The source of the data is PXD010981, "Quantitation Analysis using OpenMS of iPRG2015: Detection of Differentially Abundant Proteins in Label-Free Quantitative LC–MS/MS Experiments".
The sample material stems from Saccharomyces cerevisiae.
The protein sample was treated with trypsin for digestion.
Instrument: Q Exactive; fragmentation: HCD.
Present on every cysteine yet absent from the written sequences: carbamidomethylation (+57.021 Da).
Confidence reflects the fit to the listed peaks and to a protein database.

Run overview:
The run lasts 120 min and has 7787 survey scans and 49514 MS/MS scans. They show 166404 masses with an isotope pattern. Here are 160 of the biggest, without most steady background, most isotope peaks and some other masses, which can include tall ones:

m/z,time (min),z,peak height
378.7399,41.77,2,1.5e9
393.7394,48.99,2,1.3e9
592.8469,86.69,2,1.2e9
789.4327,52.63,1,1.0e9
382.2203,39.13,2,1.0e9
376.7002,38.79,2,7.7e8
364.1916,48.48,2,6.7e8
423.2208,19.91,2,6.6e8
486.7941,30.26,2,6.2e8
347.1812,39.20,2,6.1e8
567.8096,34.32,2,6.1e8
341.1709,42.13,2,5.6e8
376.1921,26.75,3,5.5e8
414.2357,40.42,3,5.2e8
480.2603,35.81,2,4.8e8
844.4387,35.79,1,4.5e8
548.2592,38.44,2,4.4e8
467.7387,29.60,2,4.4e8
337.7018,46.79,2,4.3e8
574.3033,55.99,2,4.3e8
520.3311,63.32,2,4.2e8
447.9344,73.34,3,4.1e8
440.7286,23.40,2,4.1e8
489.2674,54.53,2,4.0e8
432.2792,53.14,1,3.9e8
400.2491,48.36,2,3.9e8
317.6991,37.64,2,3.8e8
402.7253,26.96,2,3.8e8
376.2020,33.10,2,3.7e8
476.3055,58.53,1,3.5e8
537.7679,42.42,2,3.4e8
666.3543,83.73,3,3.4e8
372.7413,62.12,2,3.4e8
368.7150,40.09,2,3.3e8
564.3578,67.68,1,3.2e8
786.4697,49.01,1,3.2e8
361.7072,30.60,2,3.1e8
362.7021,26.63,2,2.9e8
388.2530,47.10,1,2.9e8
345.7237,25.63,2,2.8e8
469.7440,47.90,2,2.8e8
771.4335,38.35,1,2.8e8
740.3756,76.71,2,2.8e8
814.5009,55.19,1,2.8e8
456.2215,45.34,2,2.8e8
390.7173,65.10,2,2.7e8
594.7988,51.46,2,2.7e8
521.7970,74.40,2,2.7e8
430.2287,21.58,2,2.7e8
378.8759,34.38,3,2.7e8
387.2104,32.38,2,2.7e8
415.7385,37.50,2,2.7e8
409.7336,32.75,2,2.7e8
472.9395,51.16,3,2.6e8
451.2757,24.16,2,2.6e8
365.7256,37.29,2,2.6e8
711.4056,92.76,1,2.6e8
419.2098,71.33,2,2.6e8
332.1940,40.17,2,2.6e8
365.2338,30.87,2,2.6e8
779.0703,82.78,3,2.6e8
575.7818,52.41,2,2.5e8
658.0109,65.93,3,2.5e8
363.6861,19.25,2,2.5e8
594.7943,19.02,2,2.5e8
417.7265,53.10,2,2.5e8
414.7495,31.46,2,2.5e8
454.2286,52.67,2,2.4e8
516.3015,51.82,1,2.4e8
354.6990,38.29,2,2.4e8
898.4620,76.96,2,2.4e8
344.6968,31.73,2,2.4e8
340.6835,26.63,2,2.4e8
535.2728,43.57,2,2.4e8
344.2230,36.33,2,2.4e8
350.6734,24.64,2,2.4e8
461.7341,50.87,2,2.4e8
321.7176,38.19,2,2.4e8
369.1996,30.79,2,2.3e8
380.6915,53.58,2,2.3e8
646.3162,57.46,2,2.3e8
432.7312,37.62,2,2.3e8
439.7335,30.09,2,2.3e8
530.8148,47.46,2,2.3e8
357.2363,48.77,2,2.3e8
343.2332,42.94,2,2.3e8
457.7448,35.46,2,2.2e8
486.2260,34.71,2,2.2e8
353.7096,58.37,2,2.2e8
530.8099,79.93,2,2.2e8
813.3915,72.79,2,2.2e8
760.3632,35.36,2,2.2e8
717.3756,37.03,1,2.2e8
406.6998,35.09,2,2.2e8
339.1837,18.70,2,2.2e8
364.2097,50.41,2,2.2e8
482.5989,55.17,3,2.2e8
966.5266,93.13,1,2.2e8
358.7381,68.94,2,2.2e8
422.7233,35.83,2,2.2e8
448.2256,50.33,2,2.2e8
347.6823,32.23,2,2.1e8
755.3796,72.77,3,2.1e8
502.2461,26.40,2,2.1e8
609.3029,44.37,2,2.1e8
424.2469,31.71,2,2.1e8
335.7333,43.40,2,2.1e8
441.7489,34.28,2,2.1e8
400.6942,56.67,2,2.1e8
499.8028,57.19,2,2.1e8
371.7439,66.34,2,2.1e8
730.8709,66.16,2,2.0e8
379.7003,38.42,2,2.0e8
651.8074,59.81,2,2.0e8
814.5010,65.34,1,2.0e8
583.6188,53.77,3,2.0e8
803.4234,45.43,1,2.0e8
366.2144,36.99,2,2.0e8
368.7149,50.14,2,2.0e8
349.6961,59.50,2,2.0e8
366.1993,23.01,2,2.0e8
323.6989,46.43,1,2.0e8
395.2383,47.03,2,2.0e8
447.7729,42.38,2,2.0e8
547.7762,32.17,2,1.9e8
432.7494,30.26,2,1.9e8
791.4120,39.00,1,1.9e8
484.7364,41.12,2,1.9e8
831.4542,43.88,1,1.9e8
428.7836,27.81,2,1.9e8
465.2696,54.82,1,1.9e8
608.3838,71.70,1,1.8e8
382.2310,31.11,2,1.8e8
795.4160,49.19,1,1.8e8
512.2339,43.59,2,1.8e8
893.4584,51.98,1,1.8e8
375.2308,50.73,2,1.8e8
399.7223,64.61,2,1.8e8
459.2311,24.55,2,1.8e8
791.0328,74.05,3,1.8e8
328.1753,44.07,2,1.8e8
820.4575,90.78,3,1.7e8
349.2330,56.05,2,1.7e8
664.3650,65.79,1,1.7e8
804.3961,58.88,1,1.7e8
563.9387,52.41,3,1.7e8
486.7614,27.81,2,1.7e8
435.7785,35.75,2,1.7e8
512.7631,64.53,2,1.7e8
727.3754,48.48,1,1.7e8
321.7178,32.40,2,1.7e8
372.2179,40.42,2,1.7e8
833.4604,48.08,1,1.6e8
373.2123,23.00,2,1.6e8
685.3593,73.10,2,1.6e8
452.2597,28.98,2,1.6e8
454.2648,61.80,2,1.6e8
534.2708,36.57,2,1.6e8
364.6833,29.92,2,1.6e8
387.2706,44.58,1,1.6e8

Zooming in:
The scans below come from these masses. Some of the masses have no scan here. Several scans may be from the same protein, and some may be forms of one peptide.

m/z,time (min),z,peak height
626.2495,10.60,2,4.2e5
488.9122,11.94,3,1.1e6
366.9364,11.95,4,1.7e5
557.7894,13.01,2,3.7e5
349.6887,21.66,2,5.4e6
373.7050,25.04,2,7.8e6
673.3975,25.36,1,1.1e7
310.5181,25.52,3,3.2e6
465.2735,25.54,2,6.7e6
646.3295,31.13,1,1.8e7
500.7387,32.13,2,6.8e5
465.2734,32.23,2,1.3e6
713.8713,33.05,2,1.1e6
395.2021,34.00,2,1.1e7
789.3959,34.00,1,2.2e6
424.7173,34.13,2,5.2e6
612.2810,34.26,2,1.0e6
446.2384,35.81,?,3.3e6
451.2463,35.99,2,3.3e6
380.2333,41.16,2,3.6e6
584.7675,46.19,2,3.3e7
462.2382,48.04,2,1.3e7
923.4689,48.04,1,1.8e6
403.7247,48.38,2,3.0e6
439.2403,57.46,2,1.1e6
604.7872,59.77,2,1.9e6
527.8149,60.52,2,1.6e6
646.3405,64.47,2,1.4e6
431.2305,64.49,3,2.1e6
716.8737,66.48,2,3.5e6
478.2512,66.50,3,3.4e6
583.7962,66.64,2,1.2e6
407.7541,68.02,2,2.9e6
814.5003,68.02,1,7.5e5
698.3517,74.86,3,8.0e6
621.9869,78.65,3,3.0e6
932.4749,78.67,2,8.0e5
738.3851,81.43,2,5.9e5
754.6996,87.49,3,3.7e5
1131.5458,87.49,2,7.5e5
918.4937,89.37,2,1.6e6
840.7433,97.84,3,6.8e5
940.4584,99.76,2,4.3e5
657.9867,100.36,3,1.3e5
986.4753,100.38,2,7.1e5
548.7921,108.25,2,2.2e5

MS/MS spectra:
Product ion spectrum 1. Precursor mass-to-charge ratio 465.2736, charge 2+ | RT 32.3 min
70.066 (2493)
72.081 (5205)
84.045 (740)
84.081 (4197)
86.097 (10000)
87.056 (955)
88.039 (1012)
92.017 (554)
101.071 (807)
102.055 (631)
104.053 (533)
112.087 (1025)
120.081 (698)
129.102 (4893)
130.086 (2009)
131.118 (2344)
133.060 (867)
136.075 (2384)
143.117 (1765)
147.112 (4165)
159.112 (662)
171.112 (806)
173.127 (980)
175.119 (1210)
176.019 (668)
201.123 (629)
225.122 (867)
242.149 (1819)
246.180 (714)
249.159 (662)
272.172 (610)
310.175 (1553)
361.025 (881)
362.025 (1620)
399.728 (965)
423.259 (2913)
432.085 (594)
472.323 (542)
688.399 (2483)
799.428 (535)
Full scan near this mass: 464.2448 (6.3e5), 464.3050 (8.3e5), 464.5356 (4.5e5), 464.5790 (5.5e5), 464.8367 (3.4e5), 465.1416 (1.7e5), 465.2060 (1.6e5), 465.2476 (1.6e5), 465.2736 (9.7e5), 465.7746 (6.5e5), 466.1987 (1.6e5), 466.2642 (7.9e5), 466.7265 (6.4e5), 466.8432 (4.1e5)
Peak assignments: 72.08 is imm(V) | 84.05 is imm(Q-17) | 84.08 is imm(K-17) | 86.10 is imm(L/I) | 87.06 is imm(N) | 101.07 is imm(Q) | 129.10 is y1-18 | 130.09 is y1-17 | 147.11 is y1 | 225.12 is b2-17 | 242.15 is b2 | 246.18 is y2 | 399.73 is y8-18^2 | 688.40 is y7 | 799.43 is y8-17
Proposed peptides:
- LQAANSVVK (0.90)
From: Protein BZZ1 (BZZ1, P38822)

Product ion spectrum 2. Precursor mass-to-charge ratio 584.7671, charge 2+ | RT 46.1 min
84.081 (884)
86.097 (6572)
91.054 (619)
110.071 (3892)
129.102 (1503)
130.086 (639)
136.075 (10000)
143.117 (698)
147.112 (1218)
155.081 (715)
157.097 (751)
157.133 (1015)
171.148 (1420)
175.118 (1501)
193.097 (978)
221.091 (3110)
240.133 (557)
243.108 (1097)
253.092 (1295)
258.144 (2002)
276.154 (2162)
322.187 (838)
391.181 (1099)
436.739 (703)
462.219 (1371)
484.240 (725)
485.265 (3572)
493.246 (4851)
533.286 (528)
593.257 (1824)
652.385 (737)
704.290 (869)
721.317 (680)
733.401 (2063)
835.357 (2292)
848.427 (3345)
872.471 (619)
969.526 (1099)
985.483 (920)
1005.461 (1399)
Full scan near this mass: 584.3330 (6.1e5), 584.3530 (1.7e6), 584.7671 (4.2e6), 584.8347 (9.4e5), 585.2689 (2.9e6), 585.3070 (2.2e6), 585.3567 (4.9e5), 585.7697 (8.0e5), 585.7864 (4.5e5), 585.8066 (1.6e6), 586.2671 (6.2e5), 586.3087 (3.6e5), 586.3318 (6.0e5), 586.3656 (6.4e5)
Peak assignments: 84.08 is imm(K-17) | 86.10 is imm(L/I) | 129.10 is y1-18 | 130.09 is y1-17 | 136.08 is imm(Y) | 147.11 is y1 | 193.10 is a2 | 221.09 is b2 | 243.11 is internal NQ | 258.14 is y2-18 | 276.15 is y2 | 391.18 is y3 | 462.22 is y4 | 593.26 is y5 | 704.29 is y6-17 | 721.32 is y6 | 835.36 is y7 | 1005.46 is y9
Proposed peptides:
- YGLNQMADEK (0.99)
From: Plasma membrane ATPase 1 (PMA1, P05030)

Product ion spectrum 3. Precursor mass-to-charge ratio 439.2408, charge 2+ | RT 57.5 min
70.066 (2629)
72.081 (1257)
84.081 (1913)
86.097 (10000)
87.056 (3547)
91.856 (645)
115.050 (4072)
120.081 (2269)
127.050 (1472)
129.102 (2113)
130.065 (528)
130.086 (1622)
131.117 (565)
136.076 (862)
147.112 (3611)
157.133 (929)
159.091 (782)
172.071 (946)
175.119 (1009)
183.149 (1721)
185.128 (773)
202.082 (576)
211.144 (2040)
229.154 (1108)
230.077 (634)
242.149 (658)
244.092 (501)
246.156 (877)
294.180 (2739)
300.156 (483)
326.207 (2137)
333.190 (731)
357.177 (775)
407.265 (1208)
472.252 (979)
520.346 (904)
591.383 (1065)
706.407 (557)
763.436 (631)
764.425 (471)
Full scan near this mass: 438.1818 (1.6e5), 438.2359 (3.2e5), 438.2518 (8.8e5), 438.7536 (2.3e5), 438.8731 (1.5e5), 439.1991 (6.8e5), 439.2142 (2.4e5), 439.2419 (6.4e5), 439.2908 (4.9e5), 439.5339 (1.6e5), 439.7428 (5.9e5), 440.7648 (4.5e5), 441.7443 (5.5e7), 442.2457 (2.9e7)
Peak assignments: 84.08 is imm(K-17) | 86.10 is imm(L/I) | 87.06 is a2 | 115.05 is b2 | 120.08 is imm(F) | 129.10 is y1-18 | 130.09 is y1-17 | 147.11 is y1 | 157.13 is internal AL-28 | 172.07 is b3 | 185.13 is internal AL | 230.08 is internal GGD | 244.09 is internal GDA | 294.18 is y2 | 300.16 is internal DAL | 357.18 is internal GDAL | 407.27 is y3 | 520.35 is y4 | 591.38 is y5 | 706.41 is y6 | 763.44 is y7
Proposed peptides:
- GGGDALIFK (0.99)
From: Protein SNQ2 (SNQ2, P32568)

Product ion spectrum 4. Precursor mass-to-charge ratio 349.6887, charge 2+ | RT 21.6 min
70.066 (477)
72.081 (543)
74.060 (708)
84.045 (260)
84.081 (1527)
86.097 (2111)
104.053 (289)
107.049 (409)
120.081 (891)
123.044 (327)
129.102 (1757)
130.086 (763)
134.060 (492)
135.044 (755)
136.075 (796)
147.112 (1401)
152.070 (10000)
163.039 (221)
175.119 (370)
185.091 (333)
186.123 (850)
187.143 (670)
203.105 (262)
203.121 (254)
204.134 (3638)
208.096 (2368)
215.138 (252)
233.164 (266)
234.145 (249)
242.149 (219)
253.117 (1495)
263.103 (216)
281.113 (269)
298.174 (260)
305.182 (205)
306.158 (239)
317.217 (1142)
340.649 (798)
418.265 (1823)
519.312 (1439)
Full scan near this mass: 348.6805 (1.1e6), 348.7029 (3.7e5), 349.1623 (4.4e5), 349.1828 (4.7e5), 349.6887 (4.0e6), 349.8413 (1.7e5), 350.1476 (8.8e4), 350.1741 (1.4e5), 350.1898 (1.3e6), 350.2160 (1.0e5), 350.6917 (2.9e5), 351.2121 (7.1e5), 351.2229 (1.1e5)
Peak assignments: no ion series assigned
Proposed peptides: unknown

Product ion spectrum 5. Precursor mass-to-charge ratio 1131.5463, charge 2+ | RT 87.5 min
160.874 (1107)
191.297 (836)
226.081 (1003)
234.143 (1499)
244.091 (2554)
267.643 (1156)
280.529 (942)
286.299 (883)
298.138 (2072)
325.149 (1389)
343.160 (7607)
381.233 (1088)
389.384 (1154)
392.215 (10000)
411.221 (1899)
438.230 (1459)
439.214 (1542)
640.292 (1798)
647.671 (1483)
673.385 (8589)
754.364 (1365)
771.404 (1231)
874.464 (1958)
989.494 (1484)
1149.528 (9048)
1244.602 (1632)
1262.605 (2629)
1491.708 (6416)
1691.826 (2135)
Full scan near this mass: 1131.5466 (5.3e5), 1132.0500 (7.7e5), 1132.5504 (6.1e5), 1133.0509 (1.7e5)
Peak assignments: 226.08 is b2-18 | 234.14 is y2 | 244.09 is b2 | 325.15 is b3-18 | 343.16 is b3 | 392.22 is y4 | 438.23 is b4-18 | 439.21 is b4-17 | 640.29 is b6-18 | 673.39 is y7 | 754.36 is b7-17 | 771.40 is b7 | 874.46 is y9 | 989.49 is y10 | 1149.53 is y11 | 1244.60 is y12-18 | 1262.61 is y12 | 1491.71 is y14 | 1691.83 is y16
Proposed peptides:
- QDVIDSLTQICDSNPAISASK (0.99)
From: Golgi SNAP receptor complex member 1 (GOS1, P38736)

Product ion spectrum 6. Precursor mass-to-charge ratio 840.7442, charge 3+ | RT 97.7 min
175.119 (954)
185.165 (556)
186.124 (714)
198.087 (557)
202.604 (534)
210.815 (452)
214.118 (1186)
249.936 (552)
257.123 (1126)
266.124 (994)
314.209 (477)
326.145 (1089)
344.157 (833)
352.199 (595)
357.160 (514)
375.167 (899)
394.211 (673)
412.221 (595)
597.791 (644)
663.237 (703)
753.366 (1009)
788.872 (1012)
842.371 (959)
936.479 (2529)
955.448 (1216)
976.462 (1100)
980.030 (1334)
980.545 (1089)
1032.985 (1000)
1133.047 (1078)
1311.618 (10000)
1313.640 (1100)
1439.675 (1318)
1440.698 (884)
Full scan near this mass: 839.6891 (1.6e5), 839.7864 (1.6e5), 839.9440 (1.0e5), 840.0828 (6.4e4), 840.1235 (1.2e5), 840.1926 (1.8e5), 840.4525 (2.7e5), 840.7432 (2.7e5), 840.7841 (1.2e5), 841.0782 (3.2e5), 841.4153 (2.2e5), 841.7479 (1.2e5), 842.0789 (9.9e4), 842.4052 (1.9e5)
Peak assignments: 175.12 is y1 | 257.12 is b3 | 266.12 is internal HQ | 314.21 is internal SIL | 326.15 is b4-18 | 344.16 is b4 | 352.20 is internal TIH | 357.16 is internal LCT-18 | 375.17 is internal LCT | 788.87 is y13^2 | 842.37 is y6 | 955.45 is y7 | 1311.62 is y11 | 1439.68 is y12
Proposed peptides:
- AGQSILCTIHQPSATLFEEFDR (0.90)
From: Protein SNQ2 (SNQ2, P32568)

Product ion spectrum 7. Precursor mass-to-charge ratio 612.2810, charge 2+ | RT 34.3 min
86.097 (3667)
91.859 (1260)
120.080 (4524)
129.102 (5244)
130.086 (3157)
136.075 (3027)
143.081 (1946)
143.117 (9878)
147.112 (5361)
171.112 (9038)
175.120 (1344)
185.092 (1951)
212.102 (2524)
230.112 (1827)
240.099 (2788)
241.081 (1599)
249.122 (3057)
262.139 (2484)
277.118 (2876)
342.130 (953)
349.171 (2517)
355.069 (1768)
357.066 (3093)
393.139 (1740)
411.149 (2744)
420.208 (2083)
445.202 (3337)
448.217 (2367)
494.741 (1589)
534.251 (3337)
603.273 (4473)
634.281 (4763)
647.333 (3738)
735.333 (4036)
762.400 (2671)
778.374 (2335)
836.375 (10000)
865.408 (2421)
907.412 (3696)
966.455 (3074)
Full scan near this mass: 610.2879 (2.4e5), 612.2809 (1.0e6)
Peak assignments: 86.10 is imm(L/I) | 129.10 is y1-18 | 130.09 is y1-17 | 147.11 is y1 | 230.11 is a2 | 240.10 is b2-18 | 241.08 is b2-17 | 262.14 is y2 | 342.13 is b3-17 | 349.17 is y3 | 420.21 is y4 | 534.25 is y5 | 603.27 is precursor-18^2 | 647.33 is y6 | 778.37 is y7 | 865.41 is y8 | 966.46 is y9
Proposed peptides:
- QETSMLNASDK (0.99)
From: TATA-binding protein-associated factor MOT1 (MOT1, P32333)

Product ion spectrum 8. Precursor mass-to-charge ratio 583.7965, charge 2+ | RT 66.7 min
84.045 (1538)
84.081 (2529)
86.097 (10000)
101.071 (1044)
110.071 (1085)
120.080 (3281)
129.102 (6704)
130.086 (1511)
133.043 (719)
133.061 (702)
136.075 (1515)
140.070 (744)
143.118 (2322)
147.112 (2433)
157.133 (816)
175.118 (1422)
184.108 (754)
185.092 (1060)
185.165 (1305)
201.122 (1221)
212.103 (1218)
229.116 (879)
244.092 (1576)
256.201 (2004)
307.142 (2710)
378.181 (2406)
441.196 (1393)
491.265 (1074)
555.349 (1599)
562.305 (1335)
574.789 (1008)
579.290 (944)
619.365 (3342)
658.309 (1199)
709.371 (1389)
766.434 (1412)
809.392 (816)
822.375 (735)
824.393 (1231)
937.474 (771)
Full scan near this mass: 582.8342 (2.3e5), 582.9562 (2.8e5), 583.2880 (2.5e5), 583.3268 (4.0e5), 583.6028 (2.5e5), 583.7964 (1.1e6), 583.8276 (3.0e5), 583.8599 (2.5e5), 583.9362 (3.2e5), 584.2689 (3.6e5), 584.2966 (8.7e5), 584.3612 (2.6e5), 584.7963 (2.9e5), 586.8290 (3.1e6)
Peak assignments: 84.05 is imm(Q-17) | 84.08 is imm(K-17) | 86.10 is imm(L/I) | 101.07 is a1 | 120.08 is imm(F) | 129.10 is y1-18 | 130.09 is y1-17 | 133.04 is imm(C(cam)) | 147.11 is y1 | 201.12 is internal LD-28 | 212.10 is b2-18 | 229.12 is internal LD | 307.14 is y2 | 378.18 is y3 | 441.20 is b4-17 | 491.27 is y4 | 562.31 is y5 | 574.79 is precursor-18^2 | 658.31 is b6-18 | 709.37 is y6 | 824.39 is y7 | 937.47 is y8
Proposed peptides:
- QTLDFAIACK (0.99)
From: Protein SNQ2 (SNQ2, P32568)

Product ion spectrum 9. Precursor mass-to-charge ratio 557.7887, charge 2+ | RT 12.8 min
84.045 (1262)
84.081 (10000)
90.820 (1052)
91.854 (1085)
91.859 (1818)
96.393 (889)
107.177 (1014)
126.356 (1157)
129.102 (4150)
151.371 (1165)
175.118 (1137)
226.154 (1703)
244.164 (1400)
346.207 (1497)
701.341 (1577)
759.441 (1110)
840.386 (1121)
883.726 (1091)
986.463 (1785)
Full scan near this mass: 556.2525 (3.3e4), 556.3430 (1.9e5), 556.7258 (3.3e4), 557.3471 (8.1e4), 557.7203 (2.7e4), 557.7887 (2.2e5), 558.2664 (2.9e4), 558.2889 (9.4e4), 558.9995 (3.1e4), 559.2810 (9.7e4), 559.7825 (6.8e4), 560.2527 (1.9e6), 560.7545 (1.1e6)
Peak assignments: 84.05 is imm(E-18) | 84.08 is imm(K-17) | 129.10 is y1-18 | 226.15 is b2 | 346.21 is y3 | 701.34 is y6 | 986.46 is y9
Proposed peptides:
- KPSTPEEAQK (0.90)
From: Ribosome assembly protein 4 (RSA4, P25382)

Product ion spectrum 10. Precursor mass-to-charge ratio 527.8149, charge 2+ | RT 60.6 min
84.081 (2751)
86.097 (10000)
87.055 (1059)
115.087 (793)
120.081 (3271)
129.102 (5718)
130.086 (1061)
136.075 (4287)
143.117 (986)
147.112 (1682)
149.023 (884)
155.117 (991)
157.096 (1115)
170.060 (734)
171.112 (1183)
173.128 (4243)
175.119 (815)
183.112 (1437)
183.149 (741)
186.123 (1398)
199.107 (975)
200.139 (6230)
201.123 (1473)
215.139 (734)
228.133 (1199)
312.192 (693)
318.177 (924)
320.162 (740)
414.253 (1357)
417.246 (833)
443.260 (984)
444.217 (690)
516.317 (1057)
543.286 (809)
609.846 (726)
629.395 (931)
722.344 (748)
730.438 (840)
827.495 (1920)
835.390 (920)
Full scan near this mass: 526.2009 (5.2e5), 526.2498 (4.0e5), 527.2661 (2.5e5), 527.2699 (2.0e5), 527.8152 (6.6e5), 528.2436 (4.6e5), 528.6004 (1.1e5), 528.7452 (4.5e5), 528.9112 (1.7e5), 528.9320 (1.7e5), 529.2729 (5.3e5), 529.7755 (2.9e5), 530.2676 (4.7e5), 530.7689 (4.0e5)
Peak assignments: 84.08 is imm(K-17) | 86.10 is imm(L/I) | 87.06 is a1 | 129.10 is y1-18 | 130.09 is y1-17 | 147.11 is y1 | 171.11 is internal PT-28 | 186.12 is y2-18 | 199.11 is internal PT | 200.14 is a2 | 215.14 is internal TI | 228.13 is b2 | 312.19 is internal LPT | 318.18 is y3 | 414.25 is y8^2 | 417.25 is y4 | 516.32 is y5 | 629.40 is y6 | 730.44 is y7 | 827.50 is y8
Proposed peptides:
- NLPTIVVNGK (0.99)
From: Glutaredoxin-8 (GRX8, Q05926)

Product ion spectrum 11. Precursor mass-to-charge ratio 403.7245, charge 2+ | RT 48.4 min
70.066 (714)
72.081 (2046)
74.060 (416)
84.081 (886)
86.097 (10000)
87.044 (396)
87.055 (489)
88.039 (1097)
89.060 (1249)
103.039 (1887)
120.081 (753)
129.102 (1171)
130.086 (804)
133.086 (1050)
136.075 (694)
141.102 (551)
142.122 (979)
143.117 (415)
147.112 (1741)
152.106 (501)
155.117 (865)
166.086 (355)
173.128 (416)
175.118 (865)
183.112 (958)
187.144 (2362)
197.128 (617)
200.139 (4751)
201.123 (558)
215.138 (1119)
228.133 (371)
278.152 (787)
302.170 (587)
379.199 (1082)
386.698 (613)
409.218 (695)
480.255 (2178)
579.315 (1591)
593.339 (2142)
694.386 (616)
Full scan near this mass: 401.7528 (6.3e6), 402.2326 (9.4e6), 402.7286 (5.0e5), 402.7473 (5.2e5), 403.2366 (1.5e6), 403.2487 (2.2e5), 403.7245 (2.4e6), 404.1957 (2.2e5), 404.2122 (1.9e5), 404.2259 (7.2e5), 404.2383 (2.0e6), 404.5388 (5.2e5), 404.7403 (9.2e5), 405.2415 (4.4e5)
Peak assignments: 74.06 is imm(T) | 84.08 is imm(K-17) | 86.10 is imm(L/I) | 87.06 is a1 | 129.10 is y1-18 | 130.09 is y1-17 | 147.11 is y1 | 173.13 is internal IS-28 | 183.11 is internal IS-18 | 187.14 is internal IT-28 | 197.13 is internal IT-18 | 200.14 is a2 | 201.12 is internal IS | 215.14 is internal IT | 228.13 is b2 | 278.15 is y2 | 302.17 is internal SIT | 379.20 is y3 | 579.32 is y5
Proposed peptides:
- NISITMK (0.95)
From: Fimbrin (SAC6, P32599)

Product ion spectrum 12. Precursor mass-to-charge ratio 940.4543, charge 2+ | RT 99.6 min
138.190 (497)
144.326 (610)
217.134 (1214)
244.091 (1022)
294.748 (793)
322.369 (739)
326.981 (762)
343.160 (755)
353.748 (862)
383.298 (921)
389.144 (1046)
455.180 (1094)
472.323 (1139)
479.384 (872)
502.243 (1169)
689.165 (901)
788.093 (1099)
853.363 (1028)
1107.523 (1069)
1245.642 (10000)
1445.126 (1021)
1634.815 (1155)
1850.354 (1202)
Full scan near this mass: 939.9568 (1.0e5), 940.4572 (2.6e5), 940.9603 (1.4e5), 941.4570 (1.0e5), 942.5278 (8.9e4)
Peak assignments: 244.09 is internal GDA | 343.16 is internal NEV | 389.14 is b3-18 | 472.32 is y4 | 1245.64 is y11
Proposed peptides:
- EYNEVPVEEFGDALLR (0.60)
From: Pre-mRNA-splicing factor SPP2 (SPP2, Q02521), if the peptide is right

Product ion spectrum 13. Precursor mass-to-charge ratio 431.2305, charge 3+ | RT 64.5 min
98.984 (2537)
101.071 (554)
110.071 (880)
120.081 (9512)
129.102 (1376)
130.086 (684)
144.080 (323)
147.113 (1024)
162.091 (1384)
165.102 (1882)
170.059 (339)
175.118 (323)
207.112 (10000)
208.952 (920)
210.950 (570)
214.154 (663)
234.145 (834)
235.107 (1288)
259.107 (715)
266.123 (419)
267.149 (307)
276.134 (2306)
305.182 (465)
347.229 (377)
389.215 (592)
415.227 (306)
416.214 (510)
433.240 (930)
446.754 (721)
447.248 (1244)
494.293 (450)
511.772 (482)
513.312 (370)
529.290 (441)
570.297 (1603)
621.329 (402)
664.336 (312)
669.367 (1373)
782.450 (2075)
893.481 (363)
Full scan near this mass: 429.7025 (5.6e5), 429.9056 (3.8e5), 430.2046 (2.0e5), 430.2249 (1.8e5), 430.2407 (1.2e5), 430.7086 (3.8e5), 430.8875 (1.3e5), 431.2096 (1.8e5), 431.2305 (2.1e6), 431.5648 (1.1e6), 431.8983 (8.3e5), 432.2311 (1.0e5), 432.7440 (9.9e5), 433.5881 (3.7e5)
Peak assignments: 101.07 is imm(Q) | 110.07 is imm(H) | 120.08 is imm(F) | 129.10 is y1-18 | 130.09 is y1-17 | 147.11 is y1 | 207.11 is a2 | 235.11 is b2 | 266.12 is internal HQ | 276.13 is internal FQ | 305.18 is y3 | 389.22 is internal FQL | 415.23 is y4-18 | 416.21 is y4-17 | 433.24 is y4 | 446.75 is y8-18^2 | 447.25 is y8-17^2 | 529.29 is y9^2 | 570.30 is y5 | 669.37 is y6 | 782.45 is y7 | 893.48 is y8-17
Proposed peptides:
- SFFQLVHQGTK (0.99)
From: Glucose-6-phosphate isomerase (PGI1, P12709)

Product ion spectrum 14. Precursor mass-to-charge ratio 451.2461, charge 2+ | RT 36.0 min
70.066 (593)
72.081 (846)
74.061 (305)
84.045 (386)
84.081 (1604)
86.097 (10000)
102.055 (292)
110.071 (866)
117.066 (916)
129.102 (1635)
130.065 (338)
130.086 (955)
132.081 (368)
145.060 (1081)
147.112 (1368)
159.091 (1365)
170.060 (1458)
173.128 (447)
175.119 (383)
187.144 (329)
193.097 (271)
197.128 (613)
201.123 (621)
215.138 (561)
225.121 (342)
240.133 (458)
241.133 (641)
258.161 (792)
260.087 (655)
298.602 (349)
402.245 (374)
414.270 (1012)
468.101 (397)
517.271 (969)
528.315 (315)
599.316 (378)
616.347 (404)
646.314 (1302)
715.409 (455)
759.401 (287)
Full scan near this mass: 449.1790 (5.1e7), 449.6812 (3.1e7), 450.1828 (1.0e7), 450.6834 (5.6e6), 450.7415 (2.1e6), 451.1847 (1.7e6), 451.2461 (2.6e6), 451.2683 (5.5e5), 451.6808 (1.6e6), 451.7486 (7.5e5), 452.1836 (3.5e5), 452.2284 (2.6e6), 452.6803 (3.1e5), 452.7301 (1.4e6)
Peak assignments: 72.08 is imm(V) | 84.05 is imm(Q-17) | 84.08 is imm(K-17) | 86.10 is imm(L/I) | 129.10 is y1-18 | 130.09 is y1-17 | 147.11 is y1 | 159.09 is imm(W) | 258.16 is a2 | 599.32 is y5-17 | 616.35 is y5 | 715.41 is y6
Proposed peptides:
- WVQNNLK (0.98)
From: Protein BZZ1 (BZZ1, P38822)

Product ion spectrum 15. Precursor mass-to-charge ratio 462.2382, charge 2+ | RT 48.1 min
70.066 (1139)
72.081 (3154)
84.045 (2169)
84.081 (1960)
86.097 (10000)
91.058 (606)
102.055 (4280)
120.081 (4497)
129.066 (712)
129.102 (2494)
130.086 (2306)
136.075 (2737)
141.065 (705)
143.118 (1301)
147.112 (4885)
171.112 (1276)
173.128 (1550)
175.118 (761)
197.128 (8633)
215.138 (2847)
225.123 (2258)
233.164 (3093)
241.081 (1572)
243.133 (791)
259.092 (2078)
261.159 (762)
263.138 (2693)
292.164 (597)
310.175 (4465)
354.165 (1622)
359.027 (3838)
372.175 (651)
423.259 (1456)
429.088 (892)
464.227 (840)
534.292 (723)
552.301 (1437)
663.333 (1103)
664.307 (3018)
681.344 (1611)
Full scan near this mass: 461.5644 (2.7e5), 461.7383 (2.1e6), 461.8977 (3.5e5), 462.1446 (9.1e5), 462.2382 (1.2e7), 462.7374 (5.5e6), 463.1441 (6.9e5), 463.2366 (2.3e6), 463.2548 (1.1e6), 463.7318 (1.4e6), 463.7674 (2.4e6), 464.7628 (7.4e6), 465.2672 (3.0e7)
Peak assignments: 84.05 is imm(E-18) | 84.08 is imm(K-17) | 86.10 is imm(L/I) | 102.06 is a1 | 129.10 is y1-18 | 130.09 is y1-17 | 136.08 is imm(Y) | 147.11 is y1 | 215.14 is a2 | 225.12 is b2-18 | 241.08 is internal EE-18 | 243.13 is b2 | 259.09 is internal EE | 292.16 is y2-18 | 310.18 is y2 | 354.17 is b3-18 | 372.18 is b3 | 423.26 is y3 | 534.29 is y4-18 | 552.30 is y4 | 663.33 is y5-18 | 681.34 is y5
Proposed peptides:
- ELEELYK (0.99)
From: Glutathione peroxidase-like peroxiredoxin 2 (GPX2, P38143)

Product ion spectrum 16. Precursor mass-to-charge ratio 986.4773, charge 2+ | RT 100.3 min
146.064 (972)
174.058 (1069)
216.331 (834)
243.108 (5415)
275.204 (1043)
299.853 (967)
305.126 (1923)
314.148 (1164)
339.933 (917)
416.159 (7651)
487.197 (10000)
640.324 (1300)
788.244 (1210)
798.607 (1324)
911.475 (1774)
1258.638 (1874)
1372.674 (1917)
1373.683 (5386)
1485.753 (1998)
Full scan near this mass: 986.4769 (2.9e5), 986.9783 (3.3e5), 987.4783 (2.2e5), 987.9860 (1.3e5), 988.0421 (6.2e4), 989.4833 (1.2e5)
Peak assignments: 146.06 is a1 | 174.06 is b1 | 243.11 is internal NQ | 275.20 is y2 | 416.16 is b3 | 487.20 is b4 | 640.32 is y5 | 911.48 is y8 | 1372.67 is y12 | 1485.75 is y13
Proposed peptides:
- (ac)-MNQAIDFAQASIDSYKK (0.90)
From: Carboxypeptidase Y inhibitor (TFS1, P14306)

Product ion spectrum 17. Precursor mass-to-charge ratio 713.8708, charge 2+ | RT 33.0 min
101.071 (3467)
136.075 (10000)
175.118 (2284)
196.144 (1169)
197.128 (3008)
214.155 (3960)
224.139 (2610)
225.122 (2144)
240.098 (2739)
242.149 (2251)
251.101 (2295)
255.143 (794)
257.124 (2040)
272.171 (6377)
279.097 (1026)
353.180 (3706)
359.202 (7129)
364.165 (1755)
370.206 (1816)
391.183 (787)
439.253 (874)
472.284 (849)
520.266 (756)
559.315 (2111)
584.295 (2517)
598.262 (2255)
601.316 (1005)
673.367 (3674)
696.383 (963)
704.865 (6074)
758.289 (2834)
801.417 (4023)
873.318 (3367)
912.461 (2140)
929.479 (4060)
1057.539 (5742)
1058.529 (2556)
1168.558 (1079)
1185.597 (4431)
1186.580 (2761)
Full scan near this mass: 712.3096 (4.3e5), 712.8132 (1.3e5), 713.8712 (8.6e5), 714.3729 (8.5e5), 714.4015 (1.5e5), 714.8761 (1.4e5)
Peak assignments: 101.07 is a1 | 175.12 is y1 | 214.16 is a2 | 224.14 is b2-18 | 225.12 is b2-17 | 242.15 is b2 | 255.14 is y2-17 | 257.12 is internal QQ | 272.17 is y2 | 353.18 is b3-17 | 359.20 is y3 | 370.21 is b3 | 472.28 is y4 | 520.27 is y9-18^2 | 559.32 is y5 | 584.30 is y10-18^2 | 673.37 is y6 | 704.87 is precursor-18^2 | 801.42 is y7 | 912.46 is y8-17 | 929.48 is y8 | 1057.54 is y9 | 1168.56 is y10-17 | 1185.60 is y10
Proposed peptides:
- QLQQQQNSLSPR (0.99)
From: Regulatory protein MIG1 (MIG1, P27705)

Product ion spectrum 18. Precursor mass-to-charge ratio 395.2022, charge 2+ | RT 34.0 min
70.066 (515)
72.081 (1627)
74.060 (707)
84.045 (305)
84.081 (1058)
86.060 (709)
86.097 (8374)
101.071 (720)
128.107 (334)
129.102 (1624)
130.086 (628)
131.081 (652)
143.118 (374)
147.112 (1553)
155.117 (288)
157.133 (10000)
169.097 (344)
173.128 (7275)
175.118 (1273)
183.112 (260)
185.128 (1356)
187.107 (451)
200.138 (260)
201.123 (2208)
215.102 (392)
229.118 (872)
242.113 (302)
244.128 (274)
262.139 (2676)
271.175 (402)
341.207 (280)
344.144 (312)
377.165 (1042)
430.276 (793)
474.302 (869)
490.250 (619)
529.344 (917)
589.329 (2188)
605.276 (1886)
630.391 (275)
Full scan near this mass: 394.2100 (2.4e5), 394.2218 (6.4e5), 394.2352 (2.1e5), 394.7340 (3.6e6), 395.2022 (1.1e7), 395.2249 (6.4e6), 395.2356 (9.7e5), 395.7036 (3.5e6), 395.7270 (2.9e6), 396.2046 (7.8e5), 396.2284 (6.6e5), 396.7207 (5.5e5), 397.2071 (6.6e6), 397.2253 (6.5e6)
Peak assignments: 84.08 is imm(K-17) | 86.10 is imm(L/I) | 129.10 is y1-18 | 130.09 is y1-17 | 147.11 is y1 | 157.13 is a2 | 185.13 is b2 | 201.12 is internal ID-28 | 229.12 is internal ID | 244.13 is y2-18 | 262.14 is y2 | 344.14 is internal DLD | 377.17 is y3 | 490.25 is y4 | 605.28 is y5
Proposed peptides:
- AIDLDDK (0.99)
From: Fimbrin (SAC6, P32599)

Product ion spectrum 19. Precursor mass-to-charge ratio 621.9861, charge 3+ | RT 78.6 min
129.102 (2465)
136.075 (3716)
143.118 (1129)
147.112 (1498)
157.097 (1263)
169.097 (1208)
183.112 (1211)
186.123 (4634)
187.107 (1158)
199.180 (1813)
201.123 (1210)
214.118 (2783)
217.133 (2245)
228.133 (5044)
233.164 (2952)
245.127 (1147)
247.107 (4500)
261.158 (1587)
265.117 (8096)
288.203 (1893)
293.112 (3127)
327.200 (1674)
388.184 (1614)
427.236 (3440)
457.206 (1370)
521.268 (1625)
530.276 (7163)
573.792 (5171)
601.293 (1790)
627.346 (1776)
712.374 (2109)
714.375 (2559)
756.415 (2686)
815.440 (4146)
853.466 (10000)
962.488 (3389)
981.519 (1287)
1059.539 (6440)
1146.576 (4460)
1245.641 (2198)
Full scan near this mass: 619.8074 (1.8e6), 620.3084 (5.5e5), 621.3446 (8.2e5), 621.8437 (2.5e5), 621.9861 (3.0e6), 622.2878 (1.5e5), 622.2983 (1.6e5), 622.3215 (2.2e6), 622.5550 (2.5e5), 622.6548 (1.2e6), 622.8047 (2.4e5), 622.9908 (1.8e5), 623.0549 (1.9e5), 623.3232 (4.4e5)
Peak assignments: 129.10 is y1-18 | 136.08 is imm(Y) | 147.11 is y1 | 169.10 is internal VS-18 | 186.12 is internal NV-28 | 187.11 is internal VS | 214.12 is internal NV | 217.13 is internal PF-28 | 228.13 is internal LN | 245.13 is internal PF | 265.12 is a2 | 293.11 is b2 | 327.20 is internal LNV | 388.18 is b3-18 | 521.27 is y9-18^2 | 530.28 is y9^2 | 573.79 is y10^2 | 601.29 is b5-18 | 627.35 is y5 | 714.38 is y6 | 962.49 is y8 | 1059.54 is y9 | 1146.58 is y10 | 1245.64 is y11
Proposed peptides:
- EYLNVVSPFTSHETLK (0.99)
From: Protein BZZ1 (BZZ1, P38822)

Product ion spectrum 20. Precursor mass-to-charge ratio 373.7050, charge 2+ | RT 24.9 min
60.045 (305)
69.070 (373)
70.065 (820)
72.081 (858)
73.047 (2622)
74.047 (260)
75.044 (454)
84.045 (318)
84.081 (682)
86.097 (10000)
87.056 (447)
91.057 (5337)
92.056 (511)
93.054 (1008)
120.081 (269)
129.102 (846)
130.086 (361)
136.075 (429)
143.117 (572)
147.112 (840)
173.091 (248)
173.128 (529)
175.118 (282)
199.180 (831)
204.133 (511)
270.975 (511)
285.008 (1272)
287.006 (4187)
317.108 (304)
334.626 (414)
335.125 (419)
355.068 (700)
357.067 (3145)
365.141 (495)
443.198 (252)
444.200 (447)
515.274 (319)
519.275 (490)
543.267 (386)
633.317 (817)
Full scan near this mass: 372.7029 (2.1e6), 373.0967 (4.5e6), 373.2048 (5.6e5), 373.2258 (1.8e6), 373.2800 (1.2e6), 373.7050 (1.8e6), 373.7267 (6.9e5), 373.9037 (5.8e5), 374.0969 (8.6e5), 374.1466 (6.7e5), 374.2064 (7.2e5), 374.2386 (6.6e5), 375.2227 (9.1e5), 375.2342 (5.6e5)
Peak assignments: 60.05 is imm(S) | 84.08 is imm(K-17) | 86.10 is imm(L/I) | 87.06 is imm(N) | 129.10 is y1-18 | 130.09 is y1-17 | 147.11 is y1 | 173.13 is a2 | 204.13 is y2 | 317.11 is internal SDN | 543.27 is b5 | 633.32 is y6
Proposed peptides:
- ISDNLGK (0.90)
From: Nicotinate phosphoribosyltransferase (NPT1, P39683)

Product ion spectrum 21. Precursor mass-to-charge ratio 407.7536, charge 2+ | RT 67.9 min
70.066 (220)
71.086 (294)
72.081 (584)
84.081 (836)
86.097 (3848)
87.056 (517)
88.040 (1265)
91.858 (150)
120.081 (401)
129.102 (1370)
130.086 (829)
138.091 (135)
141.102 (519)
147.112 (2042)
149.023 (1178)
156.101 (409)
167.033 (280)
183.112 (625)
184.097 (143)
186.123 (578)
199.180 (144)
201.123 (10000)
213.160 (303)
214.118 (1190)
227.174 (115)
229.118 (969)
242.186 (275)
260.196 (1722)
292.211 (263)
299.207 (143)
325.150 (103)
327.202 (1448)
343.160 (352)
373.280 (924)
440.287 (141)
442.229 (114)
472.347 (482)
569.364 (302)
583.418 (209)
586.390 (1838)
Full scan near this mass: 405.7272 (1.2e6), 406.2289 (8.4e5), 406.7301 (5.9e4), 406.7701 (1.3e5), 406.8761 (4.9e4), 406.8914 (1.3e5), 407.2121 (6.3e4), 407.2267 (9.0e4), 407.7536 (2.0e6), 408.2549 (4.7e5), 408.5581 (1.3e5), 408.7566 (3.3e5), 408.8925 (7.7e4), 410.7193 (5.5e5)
Peak assignments: 72.08 is imm(V) | 84.08 is imm(K-17) | 86.10 is imm(L/I) | 87.06 is imm(N) | 88.04 is a1 | 129.10 is y1-18 | 130.09 is y1-17 | 147.11 is y1 | 186.12 is internal NV-28 | 199.18 is internal LL-28 | 201.12 is a2 | 213.16 is internal VL | 214.12 is internal NV | 227.17 is internal LL | 229.12 is b2 | 242.19 is y2-18 | 260.20 is y2 | 325.15 is b3-18 | 327.20 is internal LNV | 343.16 is b3 | 373.28 is y3 | 440.29 is internal LNVL | 442.23 is b4 | 472.35 is y4 | 569.36 is y5-17 | 586.39 is y5
Proposed peptides:
- DLNVLLK (0.99)
From: Serine/threonine-protein phosphatase T (PPT1, P53043)

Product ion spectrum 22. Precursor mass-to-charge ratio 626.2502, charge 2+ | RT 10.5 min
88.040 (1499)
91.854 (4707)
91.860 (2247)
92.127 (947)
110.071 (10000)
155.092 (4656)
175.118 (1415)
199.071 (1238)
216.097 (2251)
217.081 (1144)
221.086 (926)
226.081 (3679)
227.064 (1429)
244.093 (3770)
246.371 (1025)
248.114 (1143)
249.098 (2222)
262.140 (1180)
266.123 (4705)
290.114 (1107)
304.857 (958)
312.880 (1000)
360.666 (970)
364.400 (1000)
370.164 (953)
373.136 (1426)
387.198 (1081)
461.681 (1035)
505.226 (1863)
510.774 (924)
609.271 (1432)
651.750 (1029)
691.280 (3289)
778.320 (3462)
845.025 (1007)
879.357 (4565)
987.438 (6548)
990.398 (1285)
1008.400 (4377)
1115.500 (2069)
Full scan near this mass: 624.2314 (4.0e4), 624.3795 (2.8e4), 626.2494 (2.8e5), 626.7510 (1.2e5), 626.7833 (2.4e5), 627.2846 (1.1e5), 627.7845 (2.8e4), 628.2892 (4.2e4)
Peak assignments: 88.04 is imm(D) | 216.10 is a2 | 226.08 is b2-18 | 227.06 is b2-17 | 244.09 is b2 | 262.14 is y2 | 373.14 is b3 | 505.23 is y5 | 691.28 is y7 | 778.32 is y8 | 879.36 is y9 | 990.40 is y10-18 | 1008.40 is y10
Proposed peptides:
- NEETSGEGGEDK (0.99)
From: Mitochondrial import inner membrane translocase subunit TIM50 (TIM50, Q02776)

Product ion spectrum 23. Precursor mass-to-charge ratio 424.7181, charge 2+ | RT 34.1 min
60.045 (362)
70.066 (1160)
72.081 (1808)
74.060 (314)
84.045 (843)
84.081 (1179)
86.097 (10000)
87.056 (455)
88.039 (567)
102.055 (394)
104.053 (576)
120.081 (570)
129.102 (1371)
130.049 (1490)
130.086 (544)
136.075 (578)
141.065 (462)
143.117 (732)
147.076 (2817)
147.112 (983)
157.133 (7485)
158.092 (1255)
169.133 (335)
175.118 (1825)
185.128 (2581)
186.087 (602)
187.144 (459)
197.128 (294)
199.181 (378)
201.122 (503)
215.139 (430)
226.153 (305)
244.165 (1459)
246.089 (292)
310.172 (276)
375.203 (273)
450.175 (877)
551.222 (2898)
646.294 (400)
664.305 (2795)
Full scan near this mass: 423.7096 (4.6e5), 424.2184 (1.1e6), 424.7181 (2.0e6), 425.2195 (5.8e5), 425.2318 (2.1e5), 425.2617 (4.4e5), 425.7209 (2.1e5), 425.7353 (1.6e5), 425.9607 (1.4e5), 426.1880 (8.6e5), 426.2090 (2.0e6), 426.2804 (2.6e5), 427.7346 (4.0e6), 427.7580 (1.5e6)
Peak assignments: 74.06 is imm(T) | 86.10 is imm(L/I) | 88.04 is imm(D) | 157.13 is a2 | 158.09 is y1-17 | 175.12 is y1 | 185.13 is b2 | 187.14 is internal LT-28 | 197.13 is internal LT-18 | 215.14 is internal LT | 450.18 is y3 | 551.22 is y4 | 646.29 is y5-18 | 664.31 is y5
Proposed peptides:
- ALLTCDR (0.98)
From: Serine/threonine-protein phosphatase T (PPT1, P53043)

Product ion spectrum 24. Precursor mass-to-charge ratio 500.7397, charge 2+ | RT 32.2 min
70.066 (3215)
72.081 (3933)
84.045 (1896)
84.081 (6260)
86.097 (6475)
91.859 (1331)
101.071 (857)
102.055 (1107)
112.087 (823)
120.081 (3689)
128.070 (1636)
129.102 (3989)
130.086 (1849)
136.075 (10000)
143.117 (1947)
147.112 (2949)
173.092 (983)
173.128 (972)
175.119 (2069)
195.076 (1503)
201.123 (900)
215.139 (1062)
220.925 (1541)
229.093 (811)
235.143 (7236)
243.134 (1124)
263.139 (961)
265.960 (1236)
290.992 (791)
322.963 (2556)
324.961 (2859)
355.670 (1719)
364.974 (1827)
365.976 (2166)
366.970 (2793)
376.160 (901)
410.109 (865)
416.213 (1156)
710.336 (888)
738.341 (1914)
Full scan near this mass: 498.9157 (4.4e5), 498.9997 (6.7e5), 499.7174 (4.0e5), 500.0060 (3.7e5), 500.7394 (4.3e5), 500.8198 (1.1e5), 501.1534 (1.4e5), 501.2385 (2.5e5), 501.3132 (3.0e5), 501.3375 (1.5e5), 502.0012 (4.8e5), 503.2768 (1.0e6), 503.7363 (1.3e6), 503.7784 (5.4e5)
Peak assignments: 72.08 is imm(V) | 84.05 is imm(E-18) | 84.08 is imm(K-17) | 102.06 is imm(E) | 120.08 is imm(F) | 129.10 is y1-18 | 130.09 is y1-17 | 136.08 is imm(Y) | 147.11 is y1 | 235.14 is a2 | 263.14 is b2 | 376.16 is internal NNF | 738.34 is y6
Proposed peptides:
- YVNNFSEK (0.90)
From: CTD kinase subunit alpha (CTK1, Q03957)

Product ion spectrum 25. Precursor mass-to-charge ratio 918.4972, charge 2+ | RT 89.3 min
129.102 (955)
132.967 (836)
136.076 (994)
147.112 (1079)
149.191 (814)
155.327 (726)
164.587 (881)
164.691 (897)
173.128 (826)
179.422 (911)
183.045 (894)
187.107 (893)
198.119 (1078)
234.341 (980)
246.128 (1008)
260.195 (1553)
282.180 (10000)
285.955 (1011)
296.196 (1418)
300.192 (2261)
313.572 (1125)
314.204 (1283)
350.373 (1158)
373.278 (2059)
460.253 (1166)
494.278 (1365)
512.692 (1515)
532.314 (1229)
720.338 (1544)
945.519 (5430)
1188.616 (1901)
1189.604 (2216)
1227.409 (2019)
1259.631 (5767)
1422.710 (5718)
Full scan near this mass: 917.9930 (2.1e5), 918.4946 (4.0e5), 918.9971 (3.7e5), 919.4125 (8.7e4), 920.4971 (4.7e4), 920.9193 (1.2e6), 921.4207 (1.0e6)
Peak assignments: no ion series assigned
Proposed peptides: no peptide assigned

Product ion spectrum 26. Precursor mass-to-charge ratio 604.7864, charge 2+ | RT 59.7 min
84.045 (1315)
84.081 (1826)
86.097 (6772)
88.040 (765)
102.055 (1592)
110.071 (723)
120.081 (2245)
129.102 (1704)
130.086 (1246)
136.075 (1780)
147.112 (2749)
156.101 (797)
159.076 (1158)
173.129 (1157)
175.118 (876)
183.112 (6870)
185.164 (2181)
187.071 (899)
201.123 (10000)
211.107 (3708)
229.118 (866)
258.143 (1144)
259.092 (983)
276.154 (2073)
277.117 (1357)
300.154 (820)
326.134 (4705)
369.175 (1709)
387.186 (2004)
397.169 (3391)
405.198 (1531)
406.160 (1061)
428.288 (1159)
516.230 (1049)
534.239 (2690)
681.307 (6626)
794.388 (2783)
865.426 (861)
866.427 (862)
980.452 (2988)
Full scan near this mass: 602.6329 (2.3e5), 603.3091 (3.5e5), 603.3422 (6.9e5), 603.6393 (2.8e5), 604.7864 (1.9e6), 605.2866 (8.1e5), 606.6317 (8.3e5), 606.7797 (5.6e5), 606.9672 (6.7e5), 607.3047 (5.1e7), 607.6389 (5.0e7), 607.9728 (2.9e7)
Peak assignments: 84.05 is imm(E-18) | 84.08 is imm(K-17) | 86.10 is imm(L/I) | 88.04 is imm(D) | 102.06 is a1 | 120.08 is imm(F) | 129.10 is y1-18 | 130.09 is y1-17 | 147.11 is y1 | 159.08 is internal DA-28 | 187.07 is internal DA | 201.12 is a2 | 211.11 is b2-18 | 229.12 is b2 | 258.14 is y2-18 | 259.09 is internal EE | 276.15 is y2 | 277.12 is internal FE | 300.15 is internal DAL | 326.13 is b3-18 | 387.19 is y3-18 | 397.17 is b4-18 | 405.20 is y3 | 406.16 is internal FEE | 516.23 is y4-18 | 534.24 is y4 | 681.31 is y5 | 794.39 is y6 | 865.43 is y7 | 866.43 is y7 isotope | 980.45 is y8
Proposed peptides:
- EVDALFEEEK (0.99)
From: Mitochondrial import inner membrane translocase subunit TIM50 (TIM50, Q02776)

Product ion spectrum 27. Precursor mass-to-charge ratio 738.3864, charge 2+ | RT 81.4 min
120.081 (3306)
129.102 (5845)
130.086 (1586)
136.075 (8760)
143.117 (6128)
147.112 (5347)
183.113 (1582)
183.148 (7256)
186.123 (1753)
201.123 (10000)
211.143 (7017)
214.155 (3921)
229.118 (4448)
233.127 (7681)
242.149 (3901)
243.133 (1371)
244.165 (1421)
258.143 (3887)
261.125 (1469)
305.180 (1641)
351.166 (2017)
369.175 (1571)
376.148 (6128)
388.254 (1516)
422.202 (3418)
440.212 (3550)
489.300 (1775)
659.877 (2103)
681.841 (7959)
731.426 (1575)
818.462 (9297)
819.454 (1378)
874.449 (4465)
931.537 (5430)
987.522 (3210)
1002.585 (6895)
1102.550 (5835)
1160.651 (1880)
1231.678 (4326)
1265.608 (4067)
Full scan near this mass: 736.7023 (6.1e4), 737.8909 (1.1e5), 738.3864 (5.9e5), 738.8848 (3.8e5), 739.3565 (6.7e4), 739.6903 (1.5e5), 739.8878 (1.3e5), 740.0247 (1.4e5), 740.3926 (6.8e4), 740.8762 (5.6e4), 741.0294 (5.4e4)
Peak assignments: 129.10 is y1-18 | 130.09 is y1-17 | 136.08 is imm(Y) | 147.11 is y1 | 183.15 is a2 | 211.14 is b2 | 258.14 is y2-17 | 376.15 is internal PYD | 388.25 is y3 | 681.84 is y11^2 | 874.45 is y7 | 987.52 is y8 | 1102.55 is y9 | 1265.61 is y10
Proposed peptides:
- LPYDLDEIELQK (0.99)
From: U1 small nuclear ribonucleoprotein 70 kDa homolog (SNP1, Q00916)

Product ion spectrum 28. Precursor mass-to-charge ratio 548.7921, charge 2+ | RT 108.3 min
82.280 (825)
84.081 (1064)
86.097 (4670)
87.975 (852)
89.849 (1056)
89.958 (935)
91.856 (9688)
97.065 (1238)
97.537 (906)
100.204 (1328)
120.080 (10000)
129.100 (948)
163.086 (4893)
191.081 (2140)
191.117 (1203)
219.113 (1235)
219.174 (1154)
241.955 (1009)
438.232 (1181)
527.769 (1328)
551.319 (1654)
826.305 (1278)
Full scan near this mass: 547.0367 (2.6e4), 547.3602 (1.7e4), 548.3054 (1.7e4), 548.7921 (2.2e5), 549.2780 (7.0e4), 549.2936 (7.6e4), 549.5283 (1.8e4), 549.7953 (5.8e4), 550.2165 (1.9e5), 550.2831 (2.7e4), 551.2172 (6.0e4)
Peak assignments: no ion series assigned
Proposed peptides: none found

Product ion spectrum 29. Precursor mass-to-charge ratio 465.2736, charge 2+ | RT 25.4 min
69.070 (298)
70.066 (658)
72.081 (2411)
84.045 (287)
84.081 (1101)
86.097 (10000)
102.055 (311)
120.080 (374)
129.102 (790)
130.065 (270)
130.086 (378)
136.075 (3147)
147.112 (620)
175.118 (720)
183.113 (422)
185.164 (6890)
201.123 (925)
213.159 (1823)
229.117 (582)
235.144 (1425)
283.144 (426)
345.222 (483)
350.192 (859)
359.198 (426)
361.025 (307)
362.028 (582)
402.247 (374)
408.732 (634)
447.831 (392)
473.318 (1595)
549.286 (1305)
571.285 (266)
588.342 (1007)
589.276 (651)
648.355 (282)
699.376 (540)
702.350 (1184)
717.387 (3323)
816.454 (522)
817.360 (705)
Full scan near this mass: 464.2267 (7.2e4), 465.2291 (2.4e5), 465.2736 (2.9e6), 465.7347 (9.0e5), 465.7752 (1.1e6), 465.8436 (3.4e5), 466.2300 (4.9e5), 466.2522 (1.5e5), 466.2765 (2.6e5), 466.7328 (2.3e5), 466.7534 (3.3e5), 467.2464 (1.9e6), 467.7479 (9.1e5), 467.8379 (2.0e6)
Peak assignments: 72.08 is imm(V) | 84.05 is imm(E-18) | 84.08 is imm(K-17) | 86.10 is imm(L/I) | 102.06 is imm(E) | 129.10 is y1-18 | 130.09 is y1-17 | 147.11 is y1 | 185.16 is a2 | 201.12 is internal VE-28 | 213.16 is b2 | 229.12 is internal VE | 350.19 is y6-18^2 | 359.20 is y6^2 | 408.73 is y7^2 | 473.32 is y4 | 588.34 is y5 | 699.38 is y6-18 | 717.39 is y6 | 816.45 is y7
Proposed peptides:
- LVEDGIRK (0.99)
From: Citrate/oxoglutarate carrier protein (YHM2, Q04013)

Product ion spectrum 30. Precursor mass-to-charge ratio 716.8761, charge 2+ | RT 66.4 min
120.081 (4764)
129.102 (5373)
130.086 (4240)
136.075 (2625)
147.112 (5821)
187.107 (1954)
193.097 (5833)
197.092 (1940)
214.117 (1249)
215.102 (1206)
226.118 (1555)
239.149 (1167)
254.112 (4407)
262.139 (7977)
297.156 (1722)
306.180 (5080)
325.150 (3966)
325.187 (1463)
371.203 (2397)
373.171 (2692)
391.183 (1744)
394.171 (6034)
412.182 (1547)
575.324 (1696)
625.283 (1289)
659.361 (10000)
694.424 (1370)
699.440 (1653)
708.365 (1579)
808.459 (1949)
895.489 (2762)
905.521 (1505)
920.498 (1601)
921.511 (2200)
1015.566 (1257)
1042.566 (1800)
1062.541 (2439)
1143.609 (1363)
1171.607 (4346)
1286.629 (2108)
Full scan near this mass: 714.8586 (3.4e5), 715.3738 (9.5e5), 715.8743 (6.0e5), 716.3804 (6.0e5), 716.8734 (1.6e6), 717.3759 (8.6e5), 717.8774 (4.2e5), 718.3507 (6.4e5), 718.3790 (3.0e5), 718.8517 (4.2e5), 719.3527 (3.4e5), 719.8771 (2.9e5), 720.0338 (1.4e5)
Peak assignments: 120.08 is imm(F) | 129.10 is y1-18 | 130.09 is y1-17 | 147.11 is y1 | 187.11 is a2 | 197.09 is b2-18 | 215.10 is b2 | 262.14 is y2 | 371.20 is b3 | 373.17 is y3-18 | 391.18 is y3 | 625.28 is y5 | 659.36 is y11^2 | 694.42 is b6 | 708.37 is precursor-17^2 | 808.46 is b7 | 895.49 is b8 | 1042.57 is b9 | 1062.54 is y9 | 1143.61 is a10 | 1171.61 is b10 | 1286.63 is b11
Proposed peptides:
- DVRPILNSFEDK (0.99)
From: Mitochondrial import inner membrane translocase subunit TIM50 (TIM50, Q02776)

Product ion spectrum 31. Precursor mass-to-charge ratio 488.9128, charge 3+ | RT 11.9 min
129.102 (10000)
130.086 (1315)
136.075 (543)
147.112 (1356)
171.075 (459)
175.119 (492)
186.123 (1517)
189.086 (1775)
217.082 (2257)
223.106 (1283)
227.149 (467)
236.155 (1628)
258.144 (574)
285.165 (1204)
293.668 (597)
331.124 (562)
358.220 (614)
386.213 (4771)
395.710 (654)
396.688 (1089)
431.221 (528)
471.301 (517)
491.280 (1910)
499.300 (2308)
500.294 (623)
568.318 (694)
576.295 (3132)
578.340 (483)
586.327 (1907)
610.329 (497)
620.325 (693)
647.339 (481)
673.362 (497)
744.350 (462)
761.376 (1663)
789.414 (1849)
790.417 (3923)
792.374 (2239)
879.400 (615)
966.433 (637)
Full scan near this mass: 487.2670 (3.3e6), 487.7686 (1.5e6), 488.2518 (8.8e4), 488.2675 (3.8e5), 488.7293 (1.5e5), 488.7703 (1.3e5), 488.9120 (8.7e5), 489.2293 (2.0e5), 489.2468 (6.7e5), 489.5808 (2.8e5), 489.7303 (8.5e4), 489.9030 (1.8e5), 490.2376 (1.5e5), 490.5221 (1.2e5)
Peak assignments: 129.10 is y1-18 | 130.09 is y1-17 | 147.11 is y1 | 258.14 is y2-18 | 285.17 is b2 | 293.67 is b5^2 | 358.22 is a3 | 386.21 is b3 | 396.69 is y7^2 | 471.30 is a4 | 491.28 is y4 | 499.30 is b4 | 568.32 is b5-18 | 586.33 is b5 | 620.33 is y5 | 673.36 is b6 | 792.37 is y7 | 879.40 is y8 | 966.43 is y9
Proposed peptides:
- RQTISSGDESKEK (0.99)
From: Uncharacterized protein YCR016W (YCR016W, P25617)

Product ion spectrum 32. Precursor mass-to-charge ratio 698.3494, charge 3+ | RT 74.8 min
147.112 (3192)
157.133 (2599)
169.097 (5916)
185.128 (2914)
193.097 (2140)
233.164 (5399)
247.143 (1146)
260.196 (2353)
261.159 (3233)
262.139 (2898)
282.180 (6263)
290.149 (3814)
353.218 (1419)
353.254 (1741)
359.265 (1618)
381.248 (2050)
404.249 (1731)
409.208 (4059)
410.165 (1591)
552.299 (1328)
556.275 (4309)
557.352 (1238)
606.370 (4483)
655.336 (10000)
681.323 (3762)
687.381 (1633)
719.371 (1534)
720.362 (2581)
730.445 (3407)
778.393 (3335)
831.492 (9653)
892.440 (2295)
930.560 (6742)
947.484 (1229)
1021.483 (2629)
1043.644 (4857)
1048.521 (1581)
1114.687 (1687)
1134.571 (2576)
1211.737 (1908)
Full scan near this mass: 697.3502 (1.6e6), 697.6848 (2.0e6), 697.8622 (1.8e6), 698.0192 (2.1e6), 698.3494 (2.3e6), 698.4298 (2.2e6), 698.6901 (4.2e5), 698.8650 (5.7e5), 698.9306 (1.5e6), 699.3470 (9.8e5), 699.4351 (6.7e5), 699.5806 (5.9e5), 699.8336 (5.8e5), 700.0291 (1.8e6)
Peak assignments: 147.11 is y1 | 157.13 is a2 | 185.13 is b2 | 260.20 is y2 | 404.25 is y4 | 687.38 is y6
Proposed peptides:
- IATYQERDPANFPWGSLK (0.40)

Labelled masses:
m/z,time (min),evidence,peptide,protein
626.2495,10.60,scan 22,NEETSGEGGEDK,TIM50
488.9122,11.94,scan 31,RQTISSGDESKEK,YCR016W
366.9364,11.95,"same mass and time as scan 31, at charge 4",RQTISSGDESKEK,YCR016W
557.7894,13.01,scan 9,KPSTPEEAQK,RSA4
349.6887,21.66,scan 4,not assigned,-
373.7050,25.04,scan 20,ISDNLGK,NPT1
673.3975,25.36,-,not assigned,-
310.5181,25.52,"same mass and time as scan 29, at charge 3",LVEDGIRK,YHM2
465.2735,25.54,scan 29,LVEDGIRK,YHM2
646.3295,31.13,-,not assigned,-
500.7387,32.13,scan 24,YVNNFSEK,CTK1
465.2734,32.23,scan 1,LQAANSVVK,BZZ1
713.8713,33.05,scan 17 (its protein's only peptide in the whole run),QLQQQQNSLSPR,MIG1 (rests on one peptide)
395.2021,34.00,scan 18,AIDLDDK,SAC6
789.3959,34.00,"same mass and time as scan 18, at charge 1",AIDLDDK,SAC6
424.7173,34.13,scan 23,ALLTCDR,PPT1
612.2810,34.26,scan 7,QETSMLNASDK,MOT1
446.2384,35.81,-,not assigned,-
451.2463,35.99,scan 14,WVQNNLK,BZZ1
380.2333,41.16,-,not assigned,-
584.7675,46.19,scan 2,YGLNQMADEK,PMA1
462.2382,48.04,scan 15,ELEELYK,GPX2
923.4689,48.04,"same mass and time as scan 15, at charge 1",ELEELYK,GPX2
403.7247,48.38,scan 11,NISITMK,SAC6
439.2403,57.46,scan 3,GGGDALIFK,SNQ2
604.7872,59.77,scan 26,EVDALFEEEK,TIM50
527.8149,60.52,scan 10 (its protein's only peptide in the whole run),NLPTIVVNGK,GRX8 (rests on one peptide)
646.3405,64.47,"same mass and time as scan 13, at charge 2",SFFQLVHQGTK,PGI1
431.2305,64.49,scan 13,SFFQLVHQGTK,PGI1
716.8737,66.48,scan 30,DVRPILNSFEDK,TIM50
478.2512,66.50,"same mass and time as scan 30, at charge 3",DVRPILNSFEDK,TIM50
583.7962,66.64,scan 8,QTLDFAIACK,SNQ2
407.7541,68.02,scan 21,DLNVLLK,PPT1
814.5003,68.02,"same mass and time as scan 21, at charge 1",DLNVLLK,PPT1
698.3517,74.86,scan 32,IATYQERDPANFPWGSLK (only a guess),-
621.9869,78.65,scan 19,EYLNVVSPFTSHETLK,BZZ1
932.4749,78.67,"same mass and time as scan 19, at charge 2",EYLNVVSPFTSHETLK,BZZ1
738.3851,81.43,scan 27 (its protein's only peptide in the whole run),LPYDLDEIELQK,SNP1 (rests on one peptide)
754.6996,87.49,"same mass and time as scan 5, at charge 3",QDVIDSLTQICDSNPAISASK,GOS1
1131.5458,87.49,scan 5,QDVIDSLTQICDSNPAISASK,GOS1
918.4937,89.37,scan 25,not assigned,-
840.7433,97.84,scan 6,AGQSILCTIHQPSATLFEEFDR,SNQ2
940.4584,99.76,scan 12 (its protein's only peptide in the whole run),EYNEVPVEEFGDALLR (uncertain),"SPP2, if the peptide is right (rests on one peptide)"
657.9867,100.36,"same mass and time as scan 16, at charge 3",(ac)-MNQAIDFAQASIDSYKK,TFS1
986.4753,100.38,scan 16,(ac)-MNQAIDFAQASIDSYKK,TFS1
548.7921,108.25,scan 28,not assigned,-

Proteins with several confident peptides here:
- Scans 1, 14 and 19: 3 peptides of Protein BZZ1 (BZZ1, P38822). These scans cover residues 21-27, 256-264 and 367-382 of its 633 residues.
- Scans 3, 6 and 8: 3 peptides of Protein SNQ2 (SNQ2, P32568). These scans cover residues 256-265, 797-805 and 1042-1063 of its 1501 residues.
- Scans 11 and 18: 2 peptides of Fimbrin (SAC6, P32599). These scans cover residues 27-33 and 520-526 of its 642 residues.
- Scans 21 and 23: 2 peptides of Serine/threonine-protein phosphatase T (PPT1, P53043). These scans cover residues 102-108 and 119-125 of its 513 residues.
- Scans 22, 26 and 30: 3 peptides of Mitochondrial import inner membrane translocase subunit TIM50 (TIM50, Q02776). These scans cover residues 76-87, 337-348 and 458-467 of its 476 residues.